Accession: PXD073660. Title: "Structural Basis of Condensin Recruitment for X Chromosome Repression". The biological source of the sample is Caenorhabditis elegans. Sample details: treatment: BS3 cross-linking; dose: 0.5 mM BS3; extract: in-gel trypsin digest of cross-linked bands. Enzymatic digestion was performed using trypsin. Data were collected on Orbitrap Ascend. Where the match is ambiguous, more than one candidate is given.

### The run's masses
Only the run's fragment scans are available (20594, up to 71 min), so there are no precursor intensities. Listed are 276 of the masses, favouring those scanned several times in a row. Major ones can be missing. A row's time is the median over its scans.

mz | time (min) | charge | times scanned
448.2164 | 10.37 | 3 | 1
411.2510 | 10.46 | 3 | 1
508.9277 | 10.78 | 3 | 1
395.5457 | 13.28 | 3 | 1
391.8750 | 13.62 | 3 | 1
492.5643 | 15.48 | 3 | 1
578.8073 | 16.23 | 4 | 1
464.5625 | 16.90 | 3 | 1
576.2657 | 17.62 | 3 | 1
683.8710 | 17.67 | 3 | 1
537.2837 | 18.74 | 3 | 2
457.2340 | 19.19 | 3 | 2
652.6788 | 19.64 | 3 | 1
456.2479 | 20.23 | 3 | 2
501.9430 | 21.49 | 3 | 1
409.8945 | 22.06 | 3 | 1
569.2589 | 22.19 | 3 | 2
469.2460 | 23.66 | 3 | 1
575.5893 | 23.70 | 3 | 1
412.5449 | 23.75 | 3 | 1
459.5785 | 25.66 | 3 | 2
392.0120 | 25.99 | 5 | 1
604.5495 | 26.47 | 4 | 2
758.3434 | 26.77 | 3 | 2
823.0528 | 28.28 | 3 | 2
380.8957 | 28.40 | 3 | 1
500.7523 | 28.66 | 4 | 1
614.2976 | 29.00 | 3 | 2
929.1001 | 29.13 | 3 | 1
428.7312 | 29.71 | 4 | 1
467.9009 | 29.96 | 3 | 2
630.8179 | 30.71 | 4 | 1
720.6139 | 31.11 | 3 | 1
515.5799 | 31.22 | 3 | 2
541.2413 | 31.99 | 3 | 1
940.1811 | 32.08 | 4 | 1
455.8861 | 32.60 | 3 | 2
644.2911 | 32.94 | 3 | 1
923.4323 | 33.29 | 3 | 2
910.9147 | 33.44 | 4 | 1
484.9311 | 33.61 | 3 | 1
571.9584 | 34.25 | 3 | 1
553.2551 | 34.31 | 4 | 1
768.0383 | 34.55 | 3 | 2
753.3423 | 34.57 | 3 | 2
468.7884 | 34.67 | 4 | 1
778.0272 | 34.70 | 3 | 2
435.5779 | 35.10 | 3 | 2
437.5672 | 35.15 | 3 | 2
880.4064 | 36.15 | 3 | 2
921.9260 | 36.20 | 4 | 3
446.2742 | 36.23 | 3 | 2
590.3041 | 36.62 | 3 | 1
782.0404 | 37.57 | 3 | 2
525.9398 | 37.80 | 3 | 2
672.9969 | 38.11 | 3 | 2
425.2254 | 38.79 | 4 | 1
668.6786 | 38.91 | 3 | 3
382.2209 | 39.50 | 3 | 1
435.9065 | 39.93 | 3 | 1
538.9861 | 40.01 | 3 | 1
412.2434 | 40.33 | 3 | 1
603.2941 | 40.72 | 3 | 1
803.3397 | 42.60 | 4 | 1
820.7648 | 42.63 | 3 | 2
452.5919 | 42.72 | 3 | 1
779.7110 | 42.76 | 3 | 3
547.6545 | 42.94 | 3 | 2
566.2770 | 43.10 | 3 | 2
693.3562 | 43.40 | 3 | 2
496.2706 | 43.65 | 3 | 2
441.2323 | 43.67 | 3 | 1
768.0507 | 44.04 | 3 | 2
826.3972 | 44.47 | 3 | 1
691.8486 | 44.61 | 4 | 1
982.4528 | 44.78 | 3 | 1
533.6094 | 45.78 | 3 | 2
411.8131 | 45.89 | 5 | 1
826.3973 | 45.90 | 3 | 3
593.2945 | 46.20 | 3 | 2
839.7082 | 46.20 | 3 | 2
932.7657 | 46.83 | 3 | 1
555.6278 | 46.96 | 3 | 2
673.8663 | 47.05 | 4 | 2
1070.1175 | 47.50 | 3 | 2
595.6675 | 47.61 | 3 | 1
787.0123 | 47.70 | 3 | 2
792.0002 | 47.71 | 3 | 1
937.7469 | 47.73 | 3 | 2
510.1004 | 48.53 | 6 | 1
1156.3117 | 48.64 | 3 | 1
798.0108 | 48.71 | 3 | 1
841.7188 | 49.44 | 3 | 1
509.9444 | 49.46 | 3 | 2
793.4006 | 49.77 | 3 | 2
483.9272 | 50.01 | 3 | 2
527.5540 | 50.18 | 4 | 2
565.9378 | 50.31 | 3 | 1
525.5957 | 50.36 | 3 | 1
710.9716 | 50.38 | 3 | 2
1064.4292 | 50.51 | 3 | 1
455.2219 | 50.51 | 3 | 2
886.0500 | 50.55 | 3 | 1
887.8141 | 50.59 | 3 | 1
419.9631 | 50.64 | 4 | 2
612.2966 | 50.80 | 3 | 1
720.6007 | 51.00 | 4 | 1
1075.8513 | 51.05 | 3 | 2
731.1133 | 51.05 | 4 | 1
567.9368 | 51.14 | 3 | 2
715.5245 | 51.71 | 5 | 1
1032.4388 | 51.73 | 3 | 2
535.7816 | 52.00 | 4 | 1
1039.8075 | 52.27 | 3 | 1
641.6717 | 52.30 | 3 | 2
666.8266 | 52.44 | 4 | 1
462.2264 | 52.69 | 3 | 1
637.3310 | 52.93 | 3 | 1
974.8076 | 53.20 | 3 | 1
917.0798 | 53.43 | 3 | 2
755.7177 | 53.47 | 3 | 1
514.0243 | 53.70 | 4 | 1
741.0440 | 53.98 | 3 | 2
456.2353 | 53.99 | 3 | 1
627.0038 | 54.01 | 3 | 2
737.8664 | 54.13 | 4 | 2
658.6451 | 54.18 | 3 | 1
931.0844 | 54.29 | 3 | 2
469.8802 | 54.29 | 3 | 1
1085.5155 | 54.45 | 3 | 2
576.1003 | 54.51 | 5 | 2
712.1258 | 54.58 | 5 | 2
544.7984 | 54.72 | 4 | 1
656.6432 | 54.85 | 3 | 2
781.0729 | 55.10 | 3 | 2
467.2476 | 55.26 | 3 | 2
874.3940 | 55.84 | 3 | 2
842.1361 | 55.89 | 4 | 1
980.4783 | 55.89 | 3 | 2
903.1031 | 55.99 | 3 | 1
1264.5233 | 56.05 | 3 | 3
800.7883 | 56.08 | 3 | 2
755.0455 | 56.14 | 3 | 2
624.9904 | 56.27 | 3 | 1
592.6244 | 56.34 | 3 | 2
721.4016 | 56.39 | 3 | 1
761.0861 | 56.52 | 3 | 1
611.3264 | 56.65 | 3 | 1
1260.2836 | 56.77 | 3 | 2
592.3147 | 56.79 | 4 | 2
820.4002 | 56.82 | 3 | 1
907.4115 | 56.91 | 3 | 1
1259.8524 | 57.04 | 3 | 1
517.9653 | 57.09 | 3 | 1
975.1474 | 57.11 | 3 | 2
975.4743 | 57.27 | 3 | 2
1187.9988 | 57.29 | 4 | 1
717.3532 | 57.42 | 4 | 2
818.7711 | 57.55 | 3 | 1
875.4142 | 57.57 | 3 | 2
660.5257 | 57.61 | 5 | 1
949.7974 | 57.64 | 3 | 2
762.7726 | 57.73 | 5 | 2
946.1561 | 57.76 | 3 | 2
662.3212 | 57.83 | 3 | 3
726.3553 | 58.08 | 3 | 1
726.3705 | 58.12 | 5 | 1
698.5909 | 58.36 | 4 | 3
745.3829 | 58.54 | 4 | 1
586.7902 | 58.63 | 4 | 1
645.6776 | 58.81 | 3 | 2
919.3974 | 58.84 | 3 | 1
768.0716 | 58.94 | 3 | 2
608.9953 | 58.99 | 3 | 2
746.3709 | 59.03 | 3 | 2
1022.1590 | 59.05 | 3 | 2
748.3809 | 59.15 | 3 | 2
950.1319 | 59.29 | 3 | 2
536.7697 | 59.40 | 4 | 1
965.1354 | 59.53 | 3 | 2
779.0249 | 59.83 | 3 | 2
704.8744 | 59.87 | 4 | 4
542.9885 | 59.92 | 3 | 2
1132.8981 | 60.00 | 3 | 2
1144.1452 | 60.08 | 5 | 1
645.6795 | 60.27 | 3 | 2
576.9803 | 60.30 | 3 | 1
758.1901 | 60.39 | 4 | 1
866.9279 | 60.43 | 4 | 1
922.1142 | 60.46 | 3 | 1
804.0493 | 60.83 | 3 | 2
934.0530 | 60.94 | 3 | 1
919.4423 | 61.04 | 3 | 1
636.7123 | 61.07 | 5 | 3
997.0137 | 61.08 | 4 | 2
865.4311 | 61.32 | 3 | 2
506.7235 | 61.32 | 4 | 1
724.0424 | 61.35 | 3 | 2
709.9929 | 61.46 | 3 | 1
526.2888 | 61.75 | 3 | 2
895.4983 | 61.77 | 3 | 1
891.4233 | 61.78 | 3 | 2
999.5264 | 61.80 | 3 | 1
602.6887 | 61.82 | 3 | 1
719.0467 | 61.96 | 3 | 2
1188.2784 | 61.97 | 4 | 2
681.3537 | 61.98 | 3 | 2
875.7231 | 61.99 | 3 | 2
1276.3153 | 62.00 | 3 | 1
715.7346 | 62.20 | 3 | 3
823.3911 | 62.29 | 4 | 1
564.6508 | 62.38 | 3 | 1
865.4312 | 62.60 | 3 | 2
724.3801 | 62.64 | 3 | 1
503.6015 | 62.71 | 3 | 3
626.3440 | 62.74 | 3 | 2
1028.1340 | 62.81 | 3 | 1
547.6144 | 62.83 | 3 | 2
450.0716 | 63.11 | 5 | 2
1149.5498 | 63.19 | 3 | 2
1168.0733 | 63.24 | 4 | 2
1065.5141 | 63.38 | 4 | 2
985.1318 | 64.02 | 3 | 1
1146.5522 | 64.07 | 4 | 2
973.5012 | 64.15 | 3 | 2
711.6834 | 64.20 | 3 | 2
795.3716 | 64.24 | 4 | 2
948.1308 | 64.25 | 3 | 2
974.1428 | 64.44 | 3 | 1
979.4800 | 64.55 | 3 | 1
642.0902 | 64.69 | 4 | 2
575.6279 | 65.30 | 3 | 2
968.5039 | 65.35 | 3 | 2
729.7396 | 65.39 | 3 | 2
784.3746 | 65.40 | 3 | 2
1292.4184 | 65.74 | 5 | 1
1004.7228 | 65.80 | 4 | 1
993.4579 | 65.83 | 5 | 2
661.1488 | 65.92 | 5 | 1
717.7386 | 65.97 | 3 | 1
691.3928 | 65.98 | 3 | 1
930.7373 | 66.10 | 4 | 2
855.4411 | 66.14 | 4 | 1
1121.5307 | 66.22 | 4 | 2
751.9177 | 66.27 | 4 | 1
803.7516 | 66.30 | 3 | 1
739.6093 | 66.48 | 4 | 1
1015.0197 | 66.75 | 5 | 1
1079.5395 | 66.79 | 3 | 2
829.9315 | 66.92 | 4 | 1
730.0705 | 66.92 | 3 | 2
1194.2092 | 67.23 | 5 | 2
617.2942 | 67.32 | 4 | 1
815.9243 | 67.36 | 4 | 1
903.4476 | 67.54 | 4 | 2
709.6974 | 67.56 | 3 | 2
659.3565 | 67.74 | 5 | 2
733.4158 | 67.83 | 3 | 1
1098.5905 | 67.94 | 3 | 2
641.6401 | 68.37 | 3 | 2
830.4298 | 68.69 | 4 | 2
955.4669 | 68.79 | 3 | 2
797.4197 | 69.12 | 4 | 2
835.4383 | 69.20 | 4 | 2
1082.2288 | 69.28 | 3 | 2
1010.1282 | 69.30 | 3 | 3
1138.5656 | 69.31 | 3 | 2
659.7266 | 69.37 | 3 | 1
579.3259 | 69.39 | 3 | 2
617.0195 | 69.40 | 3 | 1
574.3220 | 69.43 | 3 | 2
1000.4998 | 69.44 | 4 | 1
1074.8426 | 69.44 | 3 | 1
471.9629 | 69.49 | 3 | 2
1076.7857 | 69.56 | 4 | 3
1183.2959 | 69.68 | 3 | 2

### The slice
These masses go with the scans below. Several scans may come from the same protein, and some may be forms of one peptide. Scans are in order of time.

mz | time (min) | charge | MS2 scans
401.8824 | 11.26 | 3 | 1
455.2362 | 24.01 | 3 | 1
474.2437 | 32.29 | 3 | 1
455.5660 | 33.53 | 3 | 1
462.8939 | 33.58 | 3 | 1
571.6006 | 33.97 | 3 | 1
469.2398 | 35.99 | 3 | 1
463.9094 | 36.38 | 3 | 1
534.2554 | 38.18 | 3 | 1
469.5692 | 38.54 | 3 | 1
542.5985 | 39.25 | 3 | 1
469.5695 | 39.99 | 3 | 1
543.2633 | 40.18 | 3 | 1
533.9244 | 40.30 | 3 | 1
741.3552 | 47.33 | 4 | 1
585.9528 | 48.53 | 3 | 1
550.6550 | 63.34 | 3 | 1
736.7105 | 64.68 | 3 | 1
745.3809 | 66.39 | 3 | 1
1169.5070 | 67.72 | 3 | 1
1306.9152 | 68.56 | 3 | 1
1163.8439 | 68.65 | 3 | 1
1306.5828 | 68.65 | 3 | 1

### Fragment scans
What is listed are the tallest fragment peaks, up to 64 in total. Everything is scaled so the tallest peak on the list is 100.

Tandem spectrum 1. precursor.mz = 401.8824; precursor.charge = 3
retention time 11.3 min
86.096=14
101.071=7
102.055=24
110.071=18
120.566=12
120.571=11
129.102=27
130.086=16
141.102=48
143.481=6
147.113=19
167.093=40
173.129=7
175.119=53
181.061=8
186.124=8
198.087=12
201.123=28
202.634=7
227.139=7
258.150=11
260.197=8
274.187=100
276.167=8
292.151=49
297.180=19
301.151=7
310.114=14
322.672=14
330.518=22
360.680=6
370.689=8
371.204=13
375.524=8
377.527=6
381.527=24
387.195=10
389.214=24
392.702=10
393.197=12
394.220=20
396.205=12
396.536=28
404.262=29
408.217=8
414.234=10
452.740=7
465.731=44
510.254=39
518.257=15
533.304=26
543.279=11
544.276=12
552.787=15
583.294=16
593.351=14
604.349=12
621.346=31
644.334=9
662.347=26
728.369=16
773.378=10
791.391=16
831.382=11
Fragment annotation: y1 175.119, y2 274.187, y3 389.214, y4 583.294, y4++ 292.151, y5++ 360.680, y7+++ 330.518, y8++ 552.787, b3 371.204, b5 621.346, b6++ 408.217, b7++ 465.731, y8-NH3++ 544.276, a5 593.351, p-NH3+++ 396.205, imm(L/I) 86.096, imm(H) 110.071
Candidate peptides: {"VDRLHH[Carbamidomethyl]DVR": "high"}

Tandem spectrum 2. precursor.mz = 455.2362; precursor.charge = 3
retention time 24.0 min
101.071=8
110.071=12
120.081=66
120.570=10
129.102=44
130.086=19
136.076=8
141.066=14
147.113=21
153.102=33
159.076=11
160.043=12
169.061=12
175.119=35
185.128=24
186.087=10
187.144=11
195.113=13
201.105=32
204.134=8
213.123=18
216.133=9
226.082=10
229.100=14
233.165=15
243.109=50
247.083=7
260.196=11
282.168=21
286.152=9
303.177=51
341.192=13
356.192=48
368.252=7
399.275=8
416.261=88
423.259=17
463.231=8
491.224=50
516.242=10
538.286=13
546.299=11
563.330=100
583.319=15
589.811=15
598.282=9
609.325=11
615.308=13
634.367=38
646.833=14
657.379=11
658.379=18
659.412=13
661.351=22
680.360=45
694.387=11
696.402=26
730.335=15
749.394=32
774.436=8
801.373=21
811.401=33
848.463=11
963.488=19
Fragment annotation: y1 175.119, y2 303.177, y3 416.261, y4 563.330, y4++ 282.168, y5 634.367, y6 749.394, y7 848.463, y8 963.488, y9++ 546.299, y10++ 589.811, y11++ 646.833, b2 186.087, b5 516.242, b6 615.308, b7 730.335, b8 801.373, y2-NH3 286.152, b2-NH3 169.061, b6-NH3 598.282, internal-SK 216.133, imm(Q) 101.071, imm(F) 120.081
Candidate peptides: {"ANSKDVDAFLQR": "very high"}

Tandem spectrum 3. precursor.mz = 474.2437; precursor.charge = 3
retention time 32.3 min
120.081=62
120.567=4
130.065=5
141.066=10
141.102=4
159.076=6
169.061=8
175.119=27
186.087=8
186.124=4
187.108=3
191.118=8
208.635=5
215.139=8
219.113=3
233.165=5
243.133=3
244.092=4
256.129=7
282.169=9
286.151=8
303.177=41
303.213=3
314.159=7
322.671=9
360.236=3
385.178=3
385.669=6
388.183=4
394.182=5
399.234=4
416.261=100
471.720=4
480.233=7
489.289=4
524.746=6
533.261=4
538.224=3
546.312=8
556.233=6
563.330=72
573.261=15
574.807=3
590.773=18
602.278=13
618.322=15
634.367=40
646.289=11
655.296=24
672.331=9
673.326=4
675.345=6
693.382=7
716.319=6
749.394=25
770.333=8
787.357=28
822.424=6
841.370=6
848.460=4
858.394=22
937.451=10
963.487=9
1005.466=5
Relative to scan 2, this peptide measures about 57.02 Da heavier. Shared peaks include that scan's y2, y3, y4, y4++, y5, y6, y7 and y8. Moved by the same mass, divided by the ion's charge: that scan's b5 to 573.261, b6 to 672.331, b7 to 787.357, b8 to 858.394, y9++ to 574.807.
Fragment annotation: y1 175.119, y2 303.177, y3 416.261, y3++ 208.635, y4 563.330, y4++ 282.169, y5 634.367, y6 749.394, y7 848.460, y8 963.487, y9++ 574.807, y10++ 618.322, y11++ 675.345, b2 186.087, b5 573.261, b6 672.331, b7 787.357, b7++ 394.182, b8 858.394, b9 1005.466, y2-NH3 286.151, y3-NH3 399.234, b2-NH3 169.061, b5-NH3 556.233, b7-NH3 770.333, b7-H2O++ 385.178, b7-NH3++ 385.669, b8-NH3 841.370, internal-AF-CO 191.118, internal-AF 219.113, internal-SK[Carbamidomethyl]D 388.183, imm(F) 120.081
Candidate peptides: {"ANSK[Carbamidomethyl]DVDAFLQR": "high"}

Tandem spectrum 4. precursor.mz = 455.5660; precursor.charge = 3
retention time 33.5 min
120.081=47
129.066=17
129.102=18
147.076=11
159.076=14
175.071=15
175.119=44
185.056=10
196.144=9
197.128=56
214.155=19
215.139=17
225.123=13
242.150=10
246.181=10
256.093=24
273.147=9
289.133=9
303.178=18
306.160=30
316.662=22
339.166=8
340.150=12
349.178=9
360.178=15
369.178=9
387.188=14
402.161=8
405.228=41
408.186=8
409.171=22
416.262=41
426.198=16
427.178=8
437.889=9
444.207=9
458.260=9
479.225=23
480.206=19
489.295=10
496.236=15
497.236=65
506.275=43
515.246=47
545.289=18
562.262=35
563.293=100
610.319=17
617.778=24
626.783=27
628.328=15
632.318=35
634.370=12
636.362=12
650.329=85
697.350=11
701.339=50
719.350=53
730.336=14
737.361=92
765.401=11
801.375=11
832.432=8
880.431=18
Fragment annotation: y1 175.119, y2 306.160, y3 405.228, y4 506.275, y5 563.293, y6 650.329, y7 737.361, b2 242.150, b4 444.207, b5 515.246, b6 628.328, y2-NH3 289.133, y5-H2O 545.289, y5-H2O++ 273.147, y6-H2O 632.318, y6-H2O++ 316.662, y7-H2O 719.350, y7-H2O++ 360.178, y8-H2O 832.432, b2-NH3 225.123, b3-H2O 339.166, b3-NH3 340.150, b4-H2O 426.198, b4-NH3 427.178, b5-H2O 497.236, b6-H2O 610.319, b7-H2O 697.350, a2 214.155, internal-SS-CO 147.076, internal-SA 159.076, internal-SS 175.071, internal-IDSA 387.188
Candidate peptides: {"QIDSALSSGTVMR": "very high"}
Probable second peptide in the scan: IEDQDEFWKR [z=3] - y3 489.295, y4 636.362, y5 765.401, y6 880.431

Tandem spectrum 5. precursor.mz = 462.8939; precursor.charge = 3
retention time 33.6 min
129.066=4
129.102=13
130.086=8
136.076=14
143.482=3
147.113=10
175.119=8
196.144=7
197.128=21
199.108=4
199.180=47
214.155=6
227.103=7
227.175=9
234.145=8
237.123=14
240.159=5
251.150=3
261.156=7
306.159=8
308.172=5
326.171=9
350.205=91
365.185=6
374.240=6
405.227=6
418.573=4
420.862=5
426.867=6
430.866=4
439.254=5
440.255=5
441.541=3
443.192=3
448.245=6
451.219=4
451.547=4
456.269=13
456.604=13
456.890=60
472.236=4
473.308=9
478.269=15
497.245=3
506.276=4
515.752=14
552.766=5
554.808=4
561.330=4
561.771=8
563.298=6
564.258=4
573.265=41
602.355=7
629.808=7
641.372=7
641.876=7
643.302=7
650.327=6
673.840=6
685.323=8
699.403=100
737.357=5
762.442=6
Fragment annotation: none made
Candidate peptides: no reliable match

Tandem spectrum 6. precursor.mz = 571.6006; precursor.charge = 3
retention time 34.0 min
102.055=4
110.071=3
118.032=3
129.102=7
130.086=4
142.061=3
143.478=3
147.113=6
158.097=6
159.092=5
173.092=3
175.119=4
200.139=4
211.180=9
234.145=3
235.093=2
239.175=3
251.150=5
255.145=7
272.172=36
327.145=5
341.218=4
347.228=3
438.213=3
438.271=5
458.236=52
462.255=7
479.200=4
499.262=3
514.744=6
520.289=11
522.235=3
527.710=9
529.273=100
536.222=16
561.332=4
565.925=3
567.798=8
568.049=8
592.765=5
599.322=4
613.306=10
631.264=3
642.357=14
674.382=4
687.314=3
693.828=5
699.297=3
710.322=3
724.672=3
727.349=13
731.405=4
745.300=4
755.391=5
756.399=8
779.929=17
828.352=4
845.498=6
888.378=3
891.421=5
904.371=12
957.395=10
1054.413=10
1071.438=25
Fragment annotation: y1 175.119, y2 272.172, y4 458.236, y5 529.273, y6 642.357, y7 756.399, y12++ 693.828, b2 327.145, b6 828.352, b7 957.395, b7++ 479.200, b8 1071.438, b8++ 536.222, b9++ 592.765, y2-NH3 255.145, b3-NH3 438.213, b8-NH3 1054.413, b8-NH3++ 527.710, p-NH3+++ 565.925, imm(E) 102.055, imm(W) 159.092
Candidate peptides: {"[Delta:H(2)C(2)]-NWKEDEENIAGEPR": "high"}

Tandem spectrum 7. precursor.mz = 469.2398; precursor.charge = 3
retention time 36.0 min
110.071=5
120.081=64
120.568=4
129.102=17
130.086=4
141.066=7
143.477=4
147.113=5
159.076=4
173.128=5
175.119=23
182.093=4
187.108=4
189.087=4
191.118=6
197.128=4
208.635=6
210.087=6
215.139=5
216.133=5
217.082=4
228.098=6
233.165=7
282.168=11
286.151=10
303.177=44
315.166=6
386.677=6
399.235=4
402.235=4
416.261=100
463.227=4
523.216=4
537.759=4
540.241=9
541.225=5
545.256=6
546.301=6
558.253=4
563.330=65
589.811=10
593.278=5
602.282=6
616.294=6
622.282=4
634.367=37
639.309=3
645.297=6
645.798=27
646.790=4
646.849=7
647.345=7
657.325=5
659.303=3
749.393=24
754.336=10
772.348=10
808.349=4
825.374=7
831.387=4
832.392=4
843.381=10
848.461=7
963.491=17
Against scan 3, the neutral mass is about 15.01 Da lighter. The peaks in common include that scan's y3, y3++, y4, y4++, y5, y6, y7 and y8. Moved by the same mass, divided by the ion's charge: that scan's b5 to 558.253, b6 to 657.325, b7 to 772.348, b7++ to 386.677, b8 to 843.381.
Fragment annotation: y1 175.119, y2 303.177, y3 416.261, y3++ 208.635, y4 563.330, y4++ 282.168, y5 634.367, y6 749.393, y7 848.461, y8 963.491, y9++ 546.301, y10++ 589.811, b2 228.098, b5 558.253, b6 657.325, b7 772.348, b7++ 386.677, b8 843.381, y2-NH3 286.151, y3-NH3 399.235, b2-H2O 210.087, b5-H2O 540.241, b5-NH3 541.225, b6-H2O 639.309, b7-H2O 754.336, b8-H2O 825.374, internal-SK 216.133, imm(F) 120.081
Candidate peptides: {"[Acetyl]-ANSKDVDAFLQR": "high"}

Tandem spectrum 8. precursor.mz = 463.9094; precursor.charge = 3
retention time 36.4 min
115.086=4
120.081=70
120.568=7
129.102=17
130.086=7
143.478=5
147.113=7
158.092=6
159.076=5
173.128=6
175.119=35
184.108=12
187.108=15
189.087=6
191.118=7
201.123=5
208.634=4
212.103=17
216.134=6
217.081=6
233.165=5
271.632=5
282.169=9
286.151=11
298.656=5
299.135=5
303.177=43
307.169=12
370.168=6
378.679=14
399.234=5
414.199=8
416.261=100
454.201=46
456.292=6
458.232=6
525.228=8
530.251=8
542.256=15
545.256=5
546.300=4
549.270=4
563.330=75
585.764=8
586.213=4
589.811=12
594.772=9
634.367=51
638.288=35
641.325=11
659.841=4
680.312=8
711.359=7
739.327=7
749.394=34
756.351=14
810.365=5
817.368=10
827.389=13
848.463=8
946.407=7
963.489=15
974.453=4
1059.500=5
Against scan 2, this peptide measures about 26.02 Da heavier. The peaks in common include that scan's y4, y4++, y5, y6, y7, y8, y9++ and y10++. Moved by the same mass: scan 2's b2 to 212.103, b5 to 542.256, b6 to 641.325, b7 to 756.351, b8 to 827.389.
Fragment annotation: y1 175.119, y2 303.177, y3 416.261, y3++ 208.634, y4 563.330, y4++ 282.169, y5 634.367, y6 749.394, y7 848.463, y8 963.489, y9++ 546.300, y10++ 589.811, b2 212.103, b3 299.135, b5 542.256, b5++ 271.632, b6 641.325, b7 756.351, b7++ 378.679, b8 827.389, b8++ 414.199, b9 974.453, y1-NH3 158.092, y2-NH3 286.151, y3-NH3 399.234, b5-NH3 525.228, b7-NH3 739.327, b7-NH3++ 370.168, b8-NH3 810.365, a2 184.108, p-NH3+++ 458.232, internal-SK 216.134, imm(F) 120.081
Candidate peptides: {"[Delta:H(2)C(2)]-ANSKDVDAFLQR": "high"}

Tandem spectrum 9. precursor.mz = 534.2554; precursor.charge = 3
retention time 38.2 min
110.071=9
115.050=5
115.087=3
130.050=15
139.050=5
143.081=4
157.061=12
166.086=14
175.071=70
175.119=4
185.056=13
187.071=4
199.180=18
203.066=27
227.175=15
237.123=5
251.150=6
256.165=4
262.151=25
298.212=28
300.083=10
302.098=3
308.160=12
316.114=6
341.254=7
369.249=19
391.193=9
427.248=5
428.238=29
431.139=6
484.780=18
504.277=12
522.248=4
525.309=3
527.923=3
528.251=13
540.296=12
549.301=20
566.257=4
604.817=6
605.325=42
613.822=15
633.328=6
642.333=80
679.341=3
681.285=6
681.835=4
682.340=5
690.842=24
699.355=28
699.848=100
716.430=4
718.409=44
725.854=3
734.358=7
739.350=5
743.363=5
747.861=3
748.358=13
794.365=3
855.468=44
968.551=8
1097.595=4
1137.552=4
Fragment annotation: y1 175.119, y2 262.151, y3 391.193, y4 504.277, y5 605.325, y6 718.409, y7 855.468, y7++ 428.238, y8 968.551, y8++ 484.780, y9 1097.595, y9++ 549.301, y10++ 613.822, y11++ 642.333, y12++ 699.848, y13++ 743.363, b2 203.066, y9-H2O++ 540.296, y10-H2O++ 604.817, y11-H2O++ 633.328, y12-H2O++ 690.842, y13-H2O++ 734.358, b2-H2O 185.056, b3-H2O 300.083, a2 175.071, p-H2O+++ 528.251, internal-GE 187.071, internal-IH 251.150, internal-N[Deamidated]GE 302.098, internal-GEE 316.114, internal-N[Deamidated]GEE 431.139, imm(H) 110.071
Candidate peptides: {"DSN[Deamidated]GEEIHLTLESR": "very high"}

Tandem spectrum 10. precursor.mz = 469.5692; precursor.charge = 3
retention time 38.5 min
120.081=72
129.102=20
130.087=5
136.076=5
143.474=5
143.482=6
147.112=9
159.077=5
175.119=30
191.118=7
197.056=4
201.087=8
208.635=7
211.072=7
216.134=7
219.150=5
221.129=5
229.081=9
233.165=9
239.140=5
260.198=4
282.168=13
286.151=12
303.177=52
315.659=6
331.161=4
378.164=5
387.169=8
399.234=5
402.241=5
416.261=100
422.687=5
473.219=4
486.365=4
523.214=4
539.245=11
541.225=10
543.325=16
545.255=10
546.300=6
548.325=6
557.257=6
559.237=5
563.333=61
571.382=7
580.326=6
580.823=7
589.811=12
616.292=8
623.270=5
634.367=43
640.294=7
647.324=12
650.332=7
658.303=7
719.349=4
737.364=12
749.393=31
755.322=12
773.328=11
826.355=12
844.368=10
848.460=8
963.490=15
Compared with scan 3, this peptide measures about 14.02 Da lighter. Recurring here: scan 3's y3, y3++, y4, y4++, y5, y6, y7 and y8. Moved by the same mass, divided by the ion's charge: scan 3's b7++ to 387.169, b8 to 844.368.
Fragment annotation: y1 175.119, y2 303.177, y3 416.261, y3++ 208.635, y4 563.333, y4++ 282.168, y5 634.367, y6 749.393, y7 848.460, y8 963.490, y9++ 546.300, y10++ 589.811, b7++ 387.169, b8 844.368, b8++ 422.687, y2-NH3 286.151, y3-NH3 399.234, b7-H2O 755.322, b7-H2O++ 378.164, internal-SK 216.134, internal-SKD 331.161, imm(F) 120.081
Candidate peptides: {"[Carbamyl]-ANSKDVDAFLQR": "high"}

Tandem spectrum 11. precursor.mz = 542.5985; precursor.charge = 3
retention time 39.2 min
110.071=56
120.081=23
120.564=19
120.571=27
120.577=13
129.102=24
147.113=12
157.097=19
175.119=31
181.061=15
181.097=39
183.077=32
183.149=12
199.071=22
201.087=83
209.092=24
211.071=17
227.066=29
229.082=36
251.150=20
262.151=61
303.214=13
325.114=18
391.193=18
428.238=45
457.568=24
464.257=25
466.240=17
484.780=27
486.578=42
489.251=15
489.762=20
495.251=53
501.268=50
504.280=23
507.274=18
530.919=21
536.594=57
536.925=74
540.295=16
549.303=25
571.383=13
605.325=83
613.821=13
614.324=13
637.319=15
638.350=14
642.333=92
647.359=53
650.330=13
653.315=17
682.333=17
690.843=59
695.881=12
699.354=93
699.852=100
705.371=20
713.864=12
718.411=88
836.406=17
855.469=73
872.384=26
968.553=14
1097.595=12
Compared with scan 9, this peptide measures about 25.03 Da heavier. Shared peaks include that scan's y7, y7++, y8, y8++, y9, y9++, y10++ and y11++.
Fragment annotation: y1 175.119, y2 262.151, y3 391.193, y4 504.280, y5 605.325, y6 718.411, y7 855.469, y7++ 428.238, y8 968.553, y8++ 484.780, y9 1097.595, y9++ 549.303, y10++ 613.821, y11++ 642.333, y12++ 699.354, b2 229.082, y9-H2O++ 540.295, y12-NH3++ 690.843, b2-H2O 211.071, b3-H2O 325.114, a2 201.087, p-H2O+++ 536.594, p-NH3+++ 536.925, internal-IH 251.150, imm(H) 110.071, y10++ 13C 614.324, y12++ 13C 699.852
Candidate peptides: {"[Delta:H(2)C(2)]-DSNGEEIHLTLESR": "moderate"}

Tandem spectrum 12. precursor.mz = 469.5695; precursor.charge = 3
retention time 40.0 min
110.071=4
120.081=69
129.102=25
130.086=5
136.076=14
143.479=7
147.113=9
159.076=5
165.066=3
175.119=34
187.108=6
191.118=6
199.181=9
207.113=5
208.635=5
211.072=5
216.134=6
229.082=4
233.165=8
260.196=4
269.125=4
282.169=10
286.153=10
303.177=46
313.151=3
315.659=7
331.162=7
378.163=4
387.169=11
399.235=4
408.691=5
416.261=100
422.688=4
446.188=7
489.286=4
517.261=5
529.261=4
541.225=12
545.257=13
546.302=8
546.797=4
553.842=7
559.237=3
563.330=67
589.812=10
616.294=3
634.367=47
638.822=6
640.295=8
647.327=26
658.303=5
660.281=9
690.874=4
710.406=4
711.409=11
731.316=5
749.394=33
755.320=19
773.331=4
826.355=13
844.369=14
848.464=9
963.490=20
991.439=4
The same precursor as scan 10. Shared peaks include that scan's y4, y4++, y5, y6, y7, y8, y9++ and y10++.
Fragment annotation: y1 175.119, y2 303.177, y3 416.261, y3++ 208.635, y4 563.330, y4++ 282.169, y5 634.367, y6 749.394, y7 848.464, y8 963.490, y9++ 546.302, y10++ 589.812, b9 991.439, y2-NH3 286.153, y3-NH3 399.235, internal-SK 216.134, internal-SKD-H2O 313.151, internal-SKD 331.162, imm(F) 120.081
Candidate peptides: {"[Carbamyl]-ANSKDVDAFLQR": "high"}

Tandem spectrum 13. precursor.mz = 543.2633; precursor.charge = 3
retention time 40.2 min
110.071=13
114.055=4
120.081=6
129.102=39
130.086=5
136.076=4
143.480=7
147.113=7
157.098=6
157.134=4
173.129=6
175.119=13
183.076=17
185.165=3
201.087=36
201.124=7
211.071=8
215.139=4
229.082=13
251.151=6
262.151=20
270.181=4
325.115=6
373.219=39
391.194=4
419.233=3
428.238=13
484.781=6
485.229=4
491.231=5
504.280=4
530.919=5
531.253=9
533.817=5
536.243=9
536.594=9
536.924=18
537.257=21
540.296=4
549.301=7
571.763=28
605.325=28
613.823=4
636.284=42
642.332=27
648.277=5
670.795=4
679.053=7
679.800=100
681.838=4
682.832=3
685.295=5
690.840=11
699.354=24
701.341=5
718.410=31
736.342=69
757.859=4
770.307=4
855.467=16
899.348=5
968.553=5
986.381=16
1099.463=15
Against scan 9, the neutral mass is about 27.02 Da heavier. The peaks in common include scan 9's y6, y7, y7++, y8, y8++, y9++, y10++ and y11++.
Fragment annotation: y1 175.119, y2 262.151, y3 391.194, y4 504.280, y5 605.325, y6 718.410, y7 855.467, y7++ 428.238, y8 968.553, y8++ 484.781, y9++ 549.301, y10++ 613.823, y11++ 642.332, y12++ 699.354, y7-H2O++ 419.233, y9-H2O++ 540.296, y12-NH3++ 690.840, imm(H) 110.071
Candidate peptides: {"[Dimethyl]-DSNGEEIHLTLESR": "high"}

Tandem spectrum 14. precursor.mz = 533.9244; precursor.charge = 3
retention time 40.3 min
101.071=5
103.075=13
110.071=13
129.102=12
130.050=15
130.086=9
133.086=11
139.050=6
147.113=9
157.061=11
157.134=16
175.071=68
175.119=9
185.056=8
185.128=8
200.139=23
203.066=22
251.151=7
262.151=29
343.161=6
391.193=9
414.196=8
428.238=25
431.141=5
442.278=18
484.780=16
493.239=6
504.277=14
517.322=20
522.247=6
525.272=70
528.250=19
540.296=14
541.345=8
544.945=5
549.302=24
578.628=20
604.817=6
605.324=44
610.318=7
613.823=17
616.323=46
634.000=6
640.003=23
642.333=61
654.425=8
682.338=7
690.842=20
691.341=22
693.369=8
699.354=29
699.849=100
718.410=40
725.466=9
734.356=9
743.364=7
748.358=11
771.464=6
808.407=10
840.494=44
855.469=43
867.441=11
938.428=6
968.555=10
Against scan 9, this peptide measures about 0.99 Da lighter. Recurring here: that scan's y6, y7, y7++, y8, y8++, y9++, y10++ and y11++. Shifted by that mass, divided by the ion's charge: scan 9's y12++ to 699.354.
Fragment annotation: y1 175.119, y2 262.151, y3 391.193, y4 504.277, y5 605.324, y6 718.410, y7 855.469, y7++ 428.238, y8 968.555, y8++ 484.780, y9++ 549.302, y10++ 613.823, y11++ 642.333, y12++ 699.354, b2 203.066, y9-H2O++ 540.296, y10-H2O++ 604.817, y12-NH3++ 690.842, y13-NH3++ 734.356, b2-H2O 185.056, a2 175.071, p-NH3+++ 528.250, internal-IH 251.151, imm(H) 110.071, y12-NH3++ 13C 691.341
Candidate peptides: {"DSNGEEIHLTLESR": "very high"}

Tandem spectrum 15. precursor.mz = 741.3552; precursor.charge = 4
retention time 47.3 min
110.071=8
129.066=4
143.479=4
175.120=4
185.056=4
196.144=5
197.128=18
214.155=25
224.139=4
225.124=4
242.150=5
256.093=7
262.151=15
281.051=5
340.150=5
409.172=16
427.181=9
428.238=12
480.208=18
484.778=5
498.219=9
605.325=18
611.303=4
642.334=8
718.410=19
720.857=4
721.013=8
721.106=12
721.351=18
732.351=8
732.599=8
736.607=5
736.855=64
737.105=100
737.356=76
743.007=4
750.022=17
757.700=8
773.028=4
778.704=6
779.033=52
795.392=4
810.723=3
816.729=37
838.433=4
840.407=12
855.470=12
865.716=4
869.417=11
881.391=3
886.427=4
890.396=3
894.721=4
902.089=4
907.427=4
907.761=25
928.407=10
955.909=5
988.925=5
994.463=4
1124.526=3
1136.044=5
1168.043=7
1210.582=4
Relative to scan 9, this peptide measures about 1361.65 Da heavier. Recurring here: that scan's y1, y2, y5, y6, y7, y7++, y8++ and y11++.
Fragment annotation: y1 175.120, y2 262.151, y5 605.325, y6 718.410, y7 855.470, y7++ 428.238, y8++ 484.778, y11++ 642.334, y19+++ 721.013, y20++ 1124.526, y20+++ 750.022, y21++ 1168.043, y21+++ 779.033, y22+++ 816.729, y23+++ 840.407, y24+++ 869.417, y25+++ 907.761, b2 242.150, y21-CH4SO++ 1136.044, b2-H2O 224.139, b2-NH3 225.124, b3-NH3 340.150, b4-NH3 427.181, b5-NH3 498.219, b6-NH3 611.303, b19-H2O++ 988.925, a2 214.155, p-H2O++++ 736.855, p-NH3++++ 737.105, imm(H) 110.071, y19+++ 13C 721.351, p-NH3++++ 13C 737.356
Candidate peptides: {"QIDSALSSGTVM[Oxidation]RDSN[Deamidated]GEEIHLTLESR": "high"}

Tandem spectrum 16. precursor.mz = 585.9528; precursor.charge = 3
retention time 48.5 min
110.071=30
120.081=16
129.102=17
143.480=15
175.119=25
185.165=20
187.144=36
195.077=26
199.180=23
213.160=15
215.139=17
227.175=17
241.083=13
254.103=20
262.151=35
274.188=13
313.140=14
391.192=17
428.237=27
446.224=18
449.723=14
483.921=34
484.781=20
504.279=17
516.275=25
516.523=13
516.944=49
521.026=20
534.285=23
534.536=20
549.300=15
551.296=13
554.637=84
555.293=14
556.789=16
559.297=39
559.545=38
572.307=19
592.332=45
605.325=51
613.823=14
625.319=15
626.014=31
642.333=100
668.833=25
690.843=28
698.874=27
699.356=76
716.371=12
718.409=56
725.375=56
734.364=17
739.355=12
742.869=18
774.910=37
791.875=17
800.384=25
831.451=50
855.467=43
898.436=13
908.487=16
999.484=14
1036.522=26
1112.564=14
Compared with scan 14, this peptide measures about 156.09 Da heavier. The peaks in common include that scan's y6, y7, y7++, y8++, y9++, y10++, y11++ and y12++.
Fragment annotation: y1 175.119, y2 262.151, y3 391.192, y4 504.279, y5 605.325, y6 718.409, y7 855.467, y7++ 428.237, y8++ 484.781, y9++ 549.300, y10++ 613.823, y11++ 642.333, y12++ 699.356, y13++ 742.869, y14++ 800.384, y12-NH3++ 690.843, y13-NH3++ 734.364, y14-NH3++ 791.875, b13-NH3++ 739.355, imm(H) 110.071
Candidate peptides: {"RDSNGEEIHLTLESR": "high"}

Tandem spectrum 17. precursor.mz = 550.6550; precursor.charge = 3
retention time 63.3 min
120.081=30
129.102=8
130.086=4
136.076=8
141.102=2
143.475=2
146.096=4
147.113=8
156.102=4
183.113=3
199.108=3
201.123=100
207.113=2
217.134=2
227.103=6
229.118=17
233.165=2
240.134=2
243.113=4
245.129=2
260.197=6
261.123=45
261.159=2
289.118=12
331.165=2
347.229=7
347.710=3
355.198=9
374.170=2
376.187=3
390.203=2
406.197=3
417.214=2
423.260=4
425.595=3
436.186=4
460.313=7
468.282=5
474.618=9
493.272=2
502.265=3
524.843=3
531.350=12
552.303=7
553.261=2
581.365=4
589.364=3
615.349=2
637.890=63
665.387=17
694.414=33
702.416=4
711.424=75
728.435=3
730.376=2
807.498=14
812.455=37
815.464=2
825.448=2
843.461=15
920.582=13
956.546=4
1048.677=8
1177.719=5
Fragment annotation: y1 147.113, y2 260.197, y3 347.229, y4 460.313, y5 531.350, y6 694.414, y6++ 347.710, y7 807.498, y8 920.582, y9 1048.677, y9++ 524.843, y10 1177.719, y10++ 589.364, y11++ 637.890, y11+++ 425.595, y12++ 711.424, y12+++ 474.618, b2 229.118, b3 376.187, b6 730.376, b7 843.461, b8 956.546, y1-H2O 129.102, y1-NH3 130.086, y12-H2O++ 702.416, b7-H2O 825.448, a2 201.123, a7 815.464, internal-PE-CO 199.108, internal-FP-CO 217.134, internal-PE 227.103, internal-IF-CO 233.165, internal-FP 245.129, internal-IF 261.159, internal-PEK 355.198, internal-FPE 374.170, internal-PEKL 468.282, internal-FPEK 502.265, internal-PEKLI 581.365, imm(F) 120.081, imm(Y) 136.076
Candidate peptides: {"DIFPEKLIYALSIK": "very high"}

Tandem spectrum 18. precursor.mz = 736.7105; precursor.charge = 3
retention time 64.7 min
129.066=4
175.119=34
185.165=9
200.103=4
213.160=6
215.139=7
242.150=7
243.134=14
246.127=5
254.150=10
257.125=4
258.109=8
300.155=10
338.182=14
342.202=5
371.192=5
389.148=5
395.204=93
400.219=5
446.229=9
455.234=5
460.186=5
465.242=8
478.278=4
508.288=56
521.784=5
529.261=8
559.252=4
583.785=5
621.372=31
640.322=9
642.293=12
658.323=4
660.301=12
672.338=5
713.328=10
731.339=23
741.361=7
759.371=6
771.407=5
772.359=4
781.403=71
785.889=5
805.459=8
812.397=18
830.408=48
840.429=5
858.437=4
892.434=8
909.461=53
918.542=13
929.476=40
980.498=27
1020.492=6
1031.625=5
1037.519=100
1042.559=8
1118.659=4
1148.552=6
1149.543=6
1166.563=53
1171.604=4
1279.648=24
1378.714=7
Fragment annotation: y1 175.119, y2 338.182, y3 395.204, y4 508.288, y5 621.372, y6 781.403, y7 909.461, y7++ 455.234, y8 980.498, y9 1037.519, y10 1166.563, y10++ 583.785, y11 1279.648, y11++ 640.322, y12 1378.714, y15++ 840.429, b4 400.219, b5 529.261, b6 660.301, b7 731.339, b8 830.408, b9 929.476, b10 1042.559, b11 1171.604, y7-NH3 892.434, y9-NH3 1020.492, y10-H2O 1148.552, y10-NH3 1149.543, b3-H2O 254.150, b6-H2O 642.293, b7-H2O 713.328, b8-H2O 812.397, internal-GA 129.066, internal-VL-CO 185.165, internal-AQ 200.103, internal-VL 213.160, internal-LE-CO 215.139, internal-IQ 242.150, internal-LE 243.134, internal-GAQ 257.125, internal-QE 258.109, internal-LEG 300.155, internal-VLE 342.202, internal-IQE 371.192, internal-QEM 389.148, internal-QEMA 460.186
Candidate peptides: {"ASIQEMAVVLEGAQC[Carbamidomethyl]IIGYR": "very high"}

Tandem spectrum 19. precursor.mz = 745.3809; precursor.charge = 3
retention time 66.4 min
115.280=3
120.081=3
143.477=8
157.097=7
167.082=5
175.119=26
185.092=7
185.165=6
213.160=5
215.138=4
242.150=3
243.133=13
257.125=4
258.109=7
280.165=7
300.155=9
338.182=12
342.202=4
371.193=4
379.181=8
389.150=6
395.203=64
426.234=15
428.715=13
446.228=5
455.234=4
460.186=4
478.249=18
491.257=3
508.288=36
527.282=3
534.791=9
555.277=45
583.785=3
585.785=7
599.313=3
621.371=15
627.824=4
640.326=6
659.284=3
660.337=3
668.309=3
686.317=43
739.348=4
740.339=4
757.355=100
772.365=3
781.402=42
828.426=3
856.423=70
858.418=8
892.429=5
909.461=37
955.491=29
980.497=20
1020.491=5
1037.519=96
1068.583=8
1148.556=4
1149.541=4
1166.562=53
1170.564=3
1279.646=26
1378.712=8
Against scan 18, the neutral mass is about 26.01 Da heavier. Recurring here: scan 18's y7++, y8, y9, y10, y10++, y11, y11++ and y12. Shifted by that mass: that scan's b4 to 426.234, b5 to 555.277, b6 to 686.317, b7 to 757.355, b8 to 856.423.
Fragment annotation: y1 175.119, y2 338.182, y3 395.203, y4 508.288, y5 621.371, y6 781.402, y7 909.461, y7++ 455.234, y8 980.497, y9 1037.519, y10 1166.562, y10++ 583.785, y11 1279.646, y11++ 640.326, y12 1378.712, b2 185.092, b4 426.234, b5 555.277, b6 686.317, b7 757.355, b8 856.423, b9 955.491, b10 1068.583, y4-NH3 491.257, y7-NH3 892.429, y9-NH3 1020.491, y10-H2O 1148.556, y10-NH3 1149.541, b2-H2O 167.082, b3-H2O 280.165, b6-H2O 668.309, b7-H2O 739.348, a2 157.097, a5 527.282, a8 828.426, internal-VL-CO 185.165, internal-VL 213.160, internal-LE-CO 215.138, internal-IQ 242.150, internal-LE 243.133, internal-GAQ 257.125, internal-QE 258.109, internal-LEG 300.155, internal-VLE 342.202, internal-IQE 371.193, internal-QEM 389.150, internal-QEMA 460.186
Candidate peptides: {"[Delta:H(2)C(2)]-ASIQEMAVVLEGAQC[Carbamidomethyl]IIGYR": "moderate"}

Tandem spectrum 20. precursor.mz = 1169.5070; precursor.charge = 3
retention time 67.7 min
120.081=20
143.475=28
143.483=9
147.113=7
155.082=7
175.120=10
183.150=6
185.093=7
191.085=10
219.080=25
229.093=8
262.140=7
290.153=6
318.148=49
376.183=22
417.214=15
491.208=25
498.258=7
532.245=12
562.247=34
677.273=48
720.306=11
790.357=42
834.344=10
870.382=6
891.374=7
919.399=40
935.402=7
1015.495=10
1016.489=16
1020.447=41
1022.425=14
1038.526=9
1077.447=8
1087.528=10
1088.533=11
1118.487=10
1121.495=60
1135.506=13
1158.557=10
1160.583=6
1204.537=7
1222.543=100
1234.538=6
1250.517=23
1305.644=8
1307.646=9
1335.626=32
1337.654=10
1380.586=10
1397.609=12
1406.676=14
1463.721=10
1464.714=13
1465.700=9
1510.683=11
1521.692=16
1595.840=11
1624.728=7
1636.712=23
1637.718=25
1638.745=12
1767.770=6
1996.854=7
Fragment annotation: y1 147.113, y2 262.140, y3 376.183, y4 491.208, y5 562.247, y6 677.273, y7 790.357, y8 919.399, y9 1020.447, y10 1121.495, y11 1222.543, y12 1335.626, y13 1406.676, y14 1521.692, y15 1636.712, y16 1767.770, b2 219.080, b3 318.148, b4 417.214, b5 532.245, b7 720.306, b8 834.344, b9 891.374, b11 1135.506, b12 1250.517, b14 1510.683, b15 1624.728, y11-H2O 1204.537, b2-CH4SO 155.082, a2 191.085, a3 290.153, internal-NN 229.093, imm(F) 120.081, y15 13C 1637.718
Candidate peptides: {"M[Oxidation]AVVDGMNGMLDFLNNMDDALTTTELDADNDK as its M+1 isotope": "moderate", "M[Oxidation]AVVDGMNGMLDFLNN[Deamidated]MDDALTTTELDADNDK": "very low", "M[Oxidation]AVVDGMNGMLDFLN[Deamidated]NMDDALTTTELDADNDK": "very low"}

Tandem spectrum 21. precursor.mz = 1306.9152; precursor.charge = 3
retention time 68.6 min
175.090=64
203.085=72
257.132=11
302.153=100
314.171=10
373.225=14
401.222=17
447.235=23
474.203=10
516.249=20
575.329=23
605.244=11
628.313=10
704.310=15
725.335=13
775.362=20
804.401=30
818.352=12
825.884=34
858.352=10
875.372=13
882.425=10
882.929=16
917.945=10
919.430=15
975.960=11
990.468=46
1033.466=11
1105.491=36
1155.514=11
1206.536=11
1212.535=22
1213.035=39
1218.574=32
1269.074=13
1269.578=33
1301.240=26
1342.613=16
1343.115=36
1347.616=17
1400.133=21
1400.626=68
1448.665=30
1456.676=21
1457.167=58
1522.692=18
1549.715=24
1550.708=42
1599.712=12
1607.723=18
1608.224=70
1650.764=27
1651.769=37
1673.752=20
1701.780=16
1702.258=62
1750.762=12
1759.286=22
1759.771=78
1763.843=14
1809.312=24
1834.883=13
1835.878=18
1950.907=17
Fragment annotation: y3 447.235, y4 575.329, y6 804.401, y7 919.430, y8 990.468, y9 1105.491, y10 1218.574, y11 1347.616, y12 1448.665, y13 1549.715, y13++ 775.362, y14 1650.764, y14++ 825.884, y15 1763.843, y15++ 882.425, y16 1834.883, y16++ 917.945, y20++ 1155.514, y21++ 1212.535, y22++ 1269.074, y23++ 1342.613, y24++ 1400.133, y25++ 1456.676, y27++ 1550.708, y28++ 1607.723, b2 203.085, b3 302.153, b4 401.222, b5 516.249, b7 704.310, b8 818.352, b9 875.372, y31-NH3++ 1750.762, b9-NH3 858.352, a2 175.090, a4 373.225, internal-VVD 314.171, y15++ 13C 882.929, y21++ 13C 1213.035, y22++ 13C 1269.578, y23++ 13C 1343.115, y24++ 13C 1400.626, y25++ 13C 1457.167, y28++ 13C 1608.224, y14 13C 1651.769, y16 13C 1835.878
Candidate peptides: {"MAVVDGMNGMLDFLNNMDDALTTTELDADNDKNWK as its M+1 isotope": "high", "MAVVDGMNGMLDFLN[Deamidated]NMDDALTTTELDADNDKNWK": "very low", "MAVVDGMN[Deamidated]GMLDFLNNMDDALTTTELDADNDKNWK": "very low"}

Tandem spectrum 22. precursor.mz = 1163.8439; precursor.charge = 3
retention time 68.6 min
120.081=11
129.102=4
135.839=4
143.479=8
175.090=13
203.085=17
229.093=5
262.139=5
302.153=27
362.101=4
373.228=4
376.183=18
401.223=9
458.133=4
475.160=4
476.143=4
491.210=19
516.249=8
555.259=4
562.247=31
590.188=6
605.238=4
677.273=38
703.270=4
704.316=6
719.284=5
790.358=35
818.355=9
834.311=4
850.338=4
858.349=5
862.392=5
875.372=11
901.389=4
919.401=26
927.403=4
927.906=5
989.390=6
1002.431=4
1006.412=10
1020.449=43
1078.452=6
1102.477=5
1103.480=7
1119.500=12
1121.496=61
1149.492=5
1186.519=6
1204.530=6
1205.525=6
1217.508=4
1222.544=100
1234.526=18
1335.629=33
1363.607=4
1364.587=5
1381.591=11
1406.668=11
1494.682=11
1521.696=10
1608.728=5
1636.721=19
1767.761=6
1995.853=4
Fragment annotation: y2 262.139, y3 376.183, y4 491.210, y5 562.247, y6 677.273, y7 790.358, y8 919.401, y9 1020.449, y10 1121.496, y11 1222.544, y12 1335.629, y13 1406.668, y14 1521.696, y15 1636.721, y16 1767.761, y18 1995.853, b2 203.085, b3 302.153, b4 401.223, b5 516.249, b7 704.316, b8 818.355, b9 875.372, b10 1006.412, b11 1119.500, b12 1234.526, b13 1381.591, b14 1494.682, b15 1608.728, y1-H2O 129.102, y8-H2O 901.389, y9-H2O 1002.431, y10-H2O 1103.480, y11-H2O 1204.530, y11-NH3 1205.525, b6-H2O 555.259, b9-NH3 858.349, b10-NH3 989.390, b11-NH3 1102.477, b12-NH3 1217.508, a2 175.090, a4 373.228, internal-NN 229.093, internal-MDD 362.101, internal-NNMD 475.160, internal-NMDD 476.143, imm(F) 120.081
Candidate peptides: {"MAVVDGMNGMLDFLNNMDDALTTTELDADNDK": "very high"}

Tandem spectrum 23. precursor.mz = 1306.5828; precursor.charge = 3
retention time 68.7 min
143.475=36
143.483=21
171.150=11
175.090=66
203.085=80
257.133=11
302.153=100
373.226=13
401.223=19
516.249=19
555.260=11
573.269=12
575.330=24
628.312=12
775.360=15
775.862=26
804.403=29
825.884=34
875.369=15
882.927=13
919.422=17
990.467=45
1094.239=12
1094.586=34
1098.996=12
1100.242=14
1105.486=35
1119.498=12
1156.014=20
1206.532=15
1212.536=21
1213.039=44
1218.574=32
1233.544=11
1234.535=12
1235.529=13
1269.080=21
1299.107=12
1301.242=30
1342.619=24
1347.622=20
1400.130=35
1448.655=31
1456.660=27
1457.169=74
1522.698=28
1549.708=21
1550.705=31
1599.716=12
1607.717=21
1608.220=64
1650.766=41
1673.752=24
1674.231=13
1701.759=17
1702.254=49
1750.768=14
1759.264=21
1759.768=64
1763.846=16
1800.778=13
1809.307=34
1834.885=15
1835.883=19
Against scan 22, the neutral mass is about 428.22 Da heavier. Shared peaks include that scan's b2, b3, b4, b5, b9, b11 and b12. Shifted by that mass: scan 22's y3 to 804.403 (y6 here), y4 to 919.422 (y7 here), y5 to 990.467 (y8 here), y6 to 1105.486 (y9 here), y7 to 1218.574 (y10 here).
Fragment annotation: y4 575.330, y6 804.403, y7 919.422, y8 990.467, y9 1105.486, y10 1218.574, y11 1347.622, y12 1448.655, y13 1549.708, y13++ 775.360, y14 1650.766, y14++ 825.884, y15 1763.846, y16 1834.885, y21++ 1212.536, y22++ 1269.080, y23++ 1342.619, y24++ 1400.130, y25++ 1456.660, y27++ 1550.705, y28++ 1607.717, y30++ 1701.759, y31++ 1759.264, b2 203.085, b3 302.153, b4 401.223, b5 516.249, b6 573.269, b9 875.369, b11 1119.498, b12 1234.535, y31-NH3++ 1750.768, b6-H2O 555.260, a2 175.090, a4 373.226, a12 1206.532, y13++ 13C 775.862, y21++ 13C 1213.039, b12 13C 1235.529, y25++ 13C 1457.169, y28++ 13C 1608.220, y30++ 13C 1702.254, y31++ 13C 1759.768, y16 13C 1835.883
Candidate peptides: {"MAVVDGMNGMLDFLNNMDDALTTTELDADNDKNWK": "very high"}

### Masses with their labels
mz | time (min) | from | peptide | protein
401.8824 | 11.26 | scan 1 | VDRLHH[Carbamidomethyl]DVR | dpy-26
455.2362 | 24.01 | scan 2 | ANSKDVDAFLQR | dpy-26
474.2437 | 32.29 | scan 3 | ANSK[Carbamidomethyl]DVDAFLQR | dpy-26
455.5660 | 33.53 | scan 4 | QIDSALSSGTVMR | dpy-26
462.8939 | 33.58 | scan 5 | no label | -
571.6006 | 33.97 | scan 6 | [Delta:H(2)C(2)]-NWKEDEENIAGEPR | dpy-26
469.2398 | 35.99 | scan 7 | [Acetyl]-ANSKDVDAFLQR | dpy-26
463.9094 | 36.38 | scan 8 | [Delta:H(2)C(2)]-ANSKDVDAFLQR | dpy-26
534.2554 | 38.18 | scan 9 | DSN[Deamidated]GEEIHLTLESR | dpy-26
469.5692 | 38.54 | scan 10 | [Carbamyl]-ANSKDVDAFLQR | dpy-26
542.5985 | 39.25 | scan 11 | [Delta:H(2)C(2)]-DSNGEEIHLTLESR (uncertain) | dpy-26, if the peptide is right
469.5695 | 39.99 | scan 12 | [Carbamyl]-ANSKDVDAFLQR | dpy-26
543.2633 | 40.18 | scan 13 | [Dimethyl]-DSNGEEIHLTLESR | dpy-26
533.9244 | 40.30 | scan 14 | DSNGEEIHLTLESR | dpy-26
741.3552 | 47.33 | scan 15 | QIDSALSSGTVM[Oxidation]RDSN[Deamidated]GEEIHLTLESR | dpy-26
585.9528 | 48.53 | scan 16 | RDSNGEEIHLTLESR | dpy-26
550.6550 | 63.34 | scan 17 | DIFPEKLIYALSIK | dpy-26
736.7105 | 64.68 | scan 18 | ASIQEMAVVLEGAQC[Carbamidomethyl]IIGYR | dpy-26
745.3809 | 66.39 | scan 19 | [Delta:H(2)C(2)]-ASIQEMAVVLEGAQC[Carbamidomethyl]IIGYR (uncertain) | dpy-26, if the peptide is right
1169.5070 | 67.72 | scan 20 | M[Oxidation]AVVDGMNGMLDFLNNMDDALTTTELDADNDK as its M+1 isotope (uncertain) | dpy-26
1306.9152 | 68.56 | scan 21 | MAVVDGMNGMLDFLNNMDDALTTTELDADNDKNWK as its M+1 isotope | dpy-26
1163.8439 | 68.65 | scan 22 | MAVVDGMNGMLDFLNNMDDALTTTELDADNDK | dpy-26
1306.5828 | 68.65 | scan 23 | MAVVDGMNGMLDFLNNMDDALTTTELDADNDKNWK | dpy-26

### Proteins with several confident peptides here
- Scans 1, 2, 3, 4, 6, 7, 8, 9, 10, 12, 13, 14, 15, 16, 17, 18, 20, 21, 22 and 23: 11 peptides of Condensin complex subunit dpy-26 (dpy-26, G5EGE9). These scans cover residues 92-147, 153-198 and 203-228 of its 1263 residues. Scans 11 and 19 may belong here too.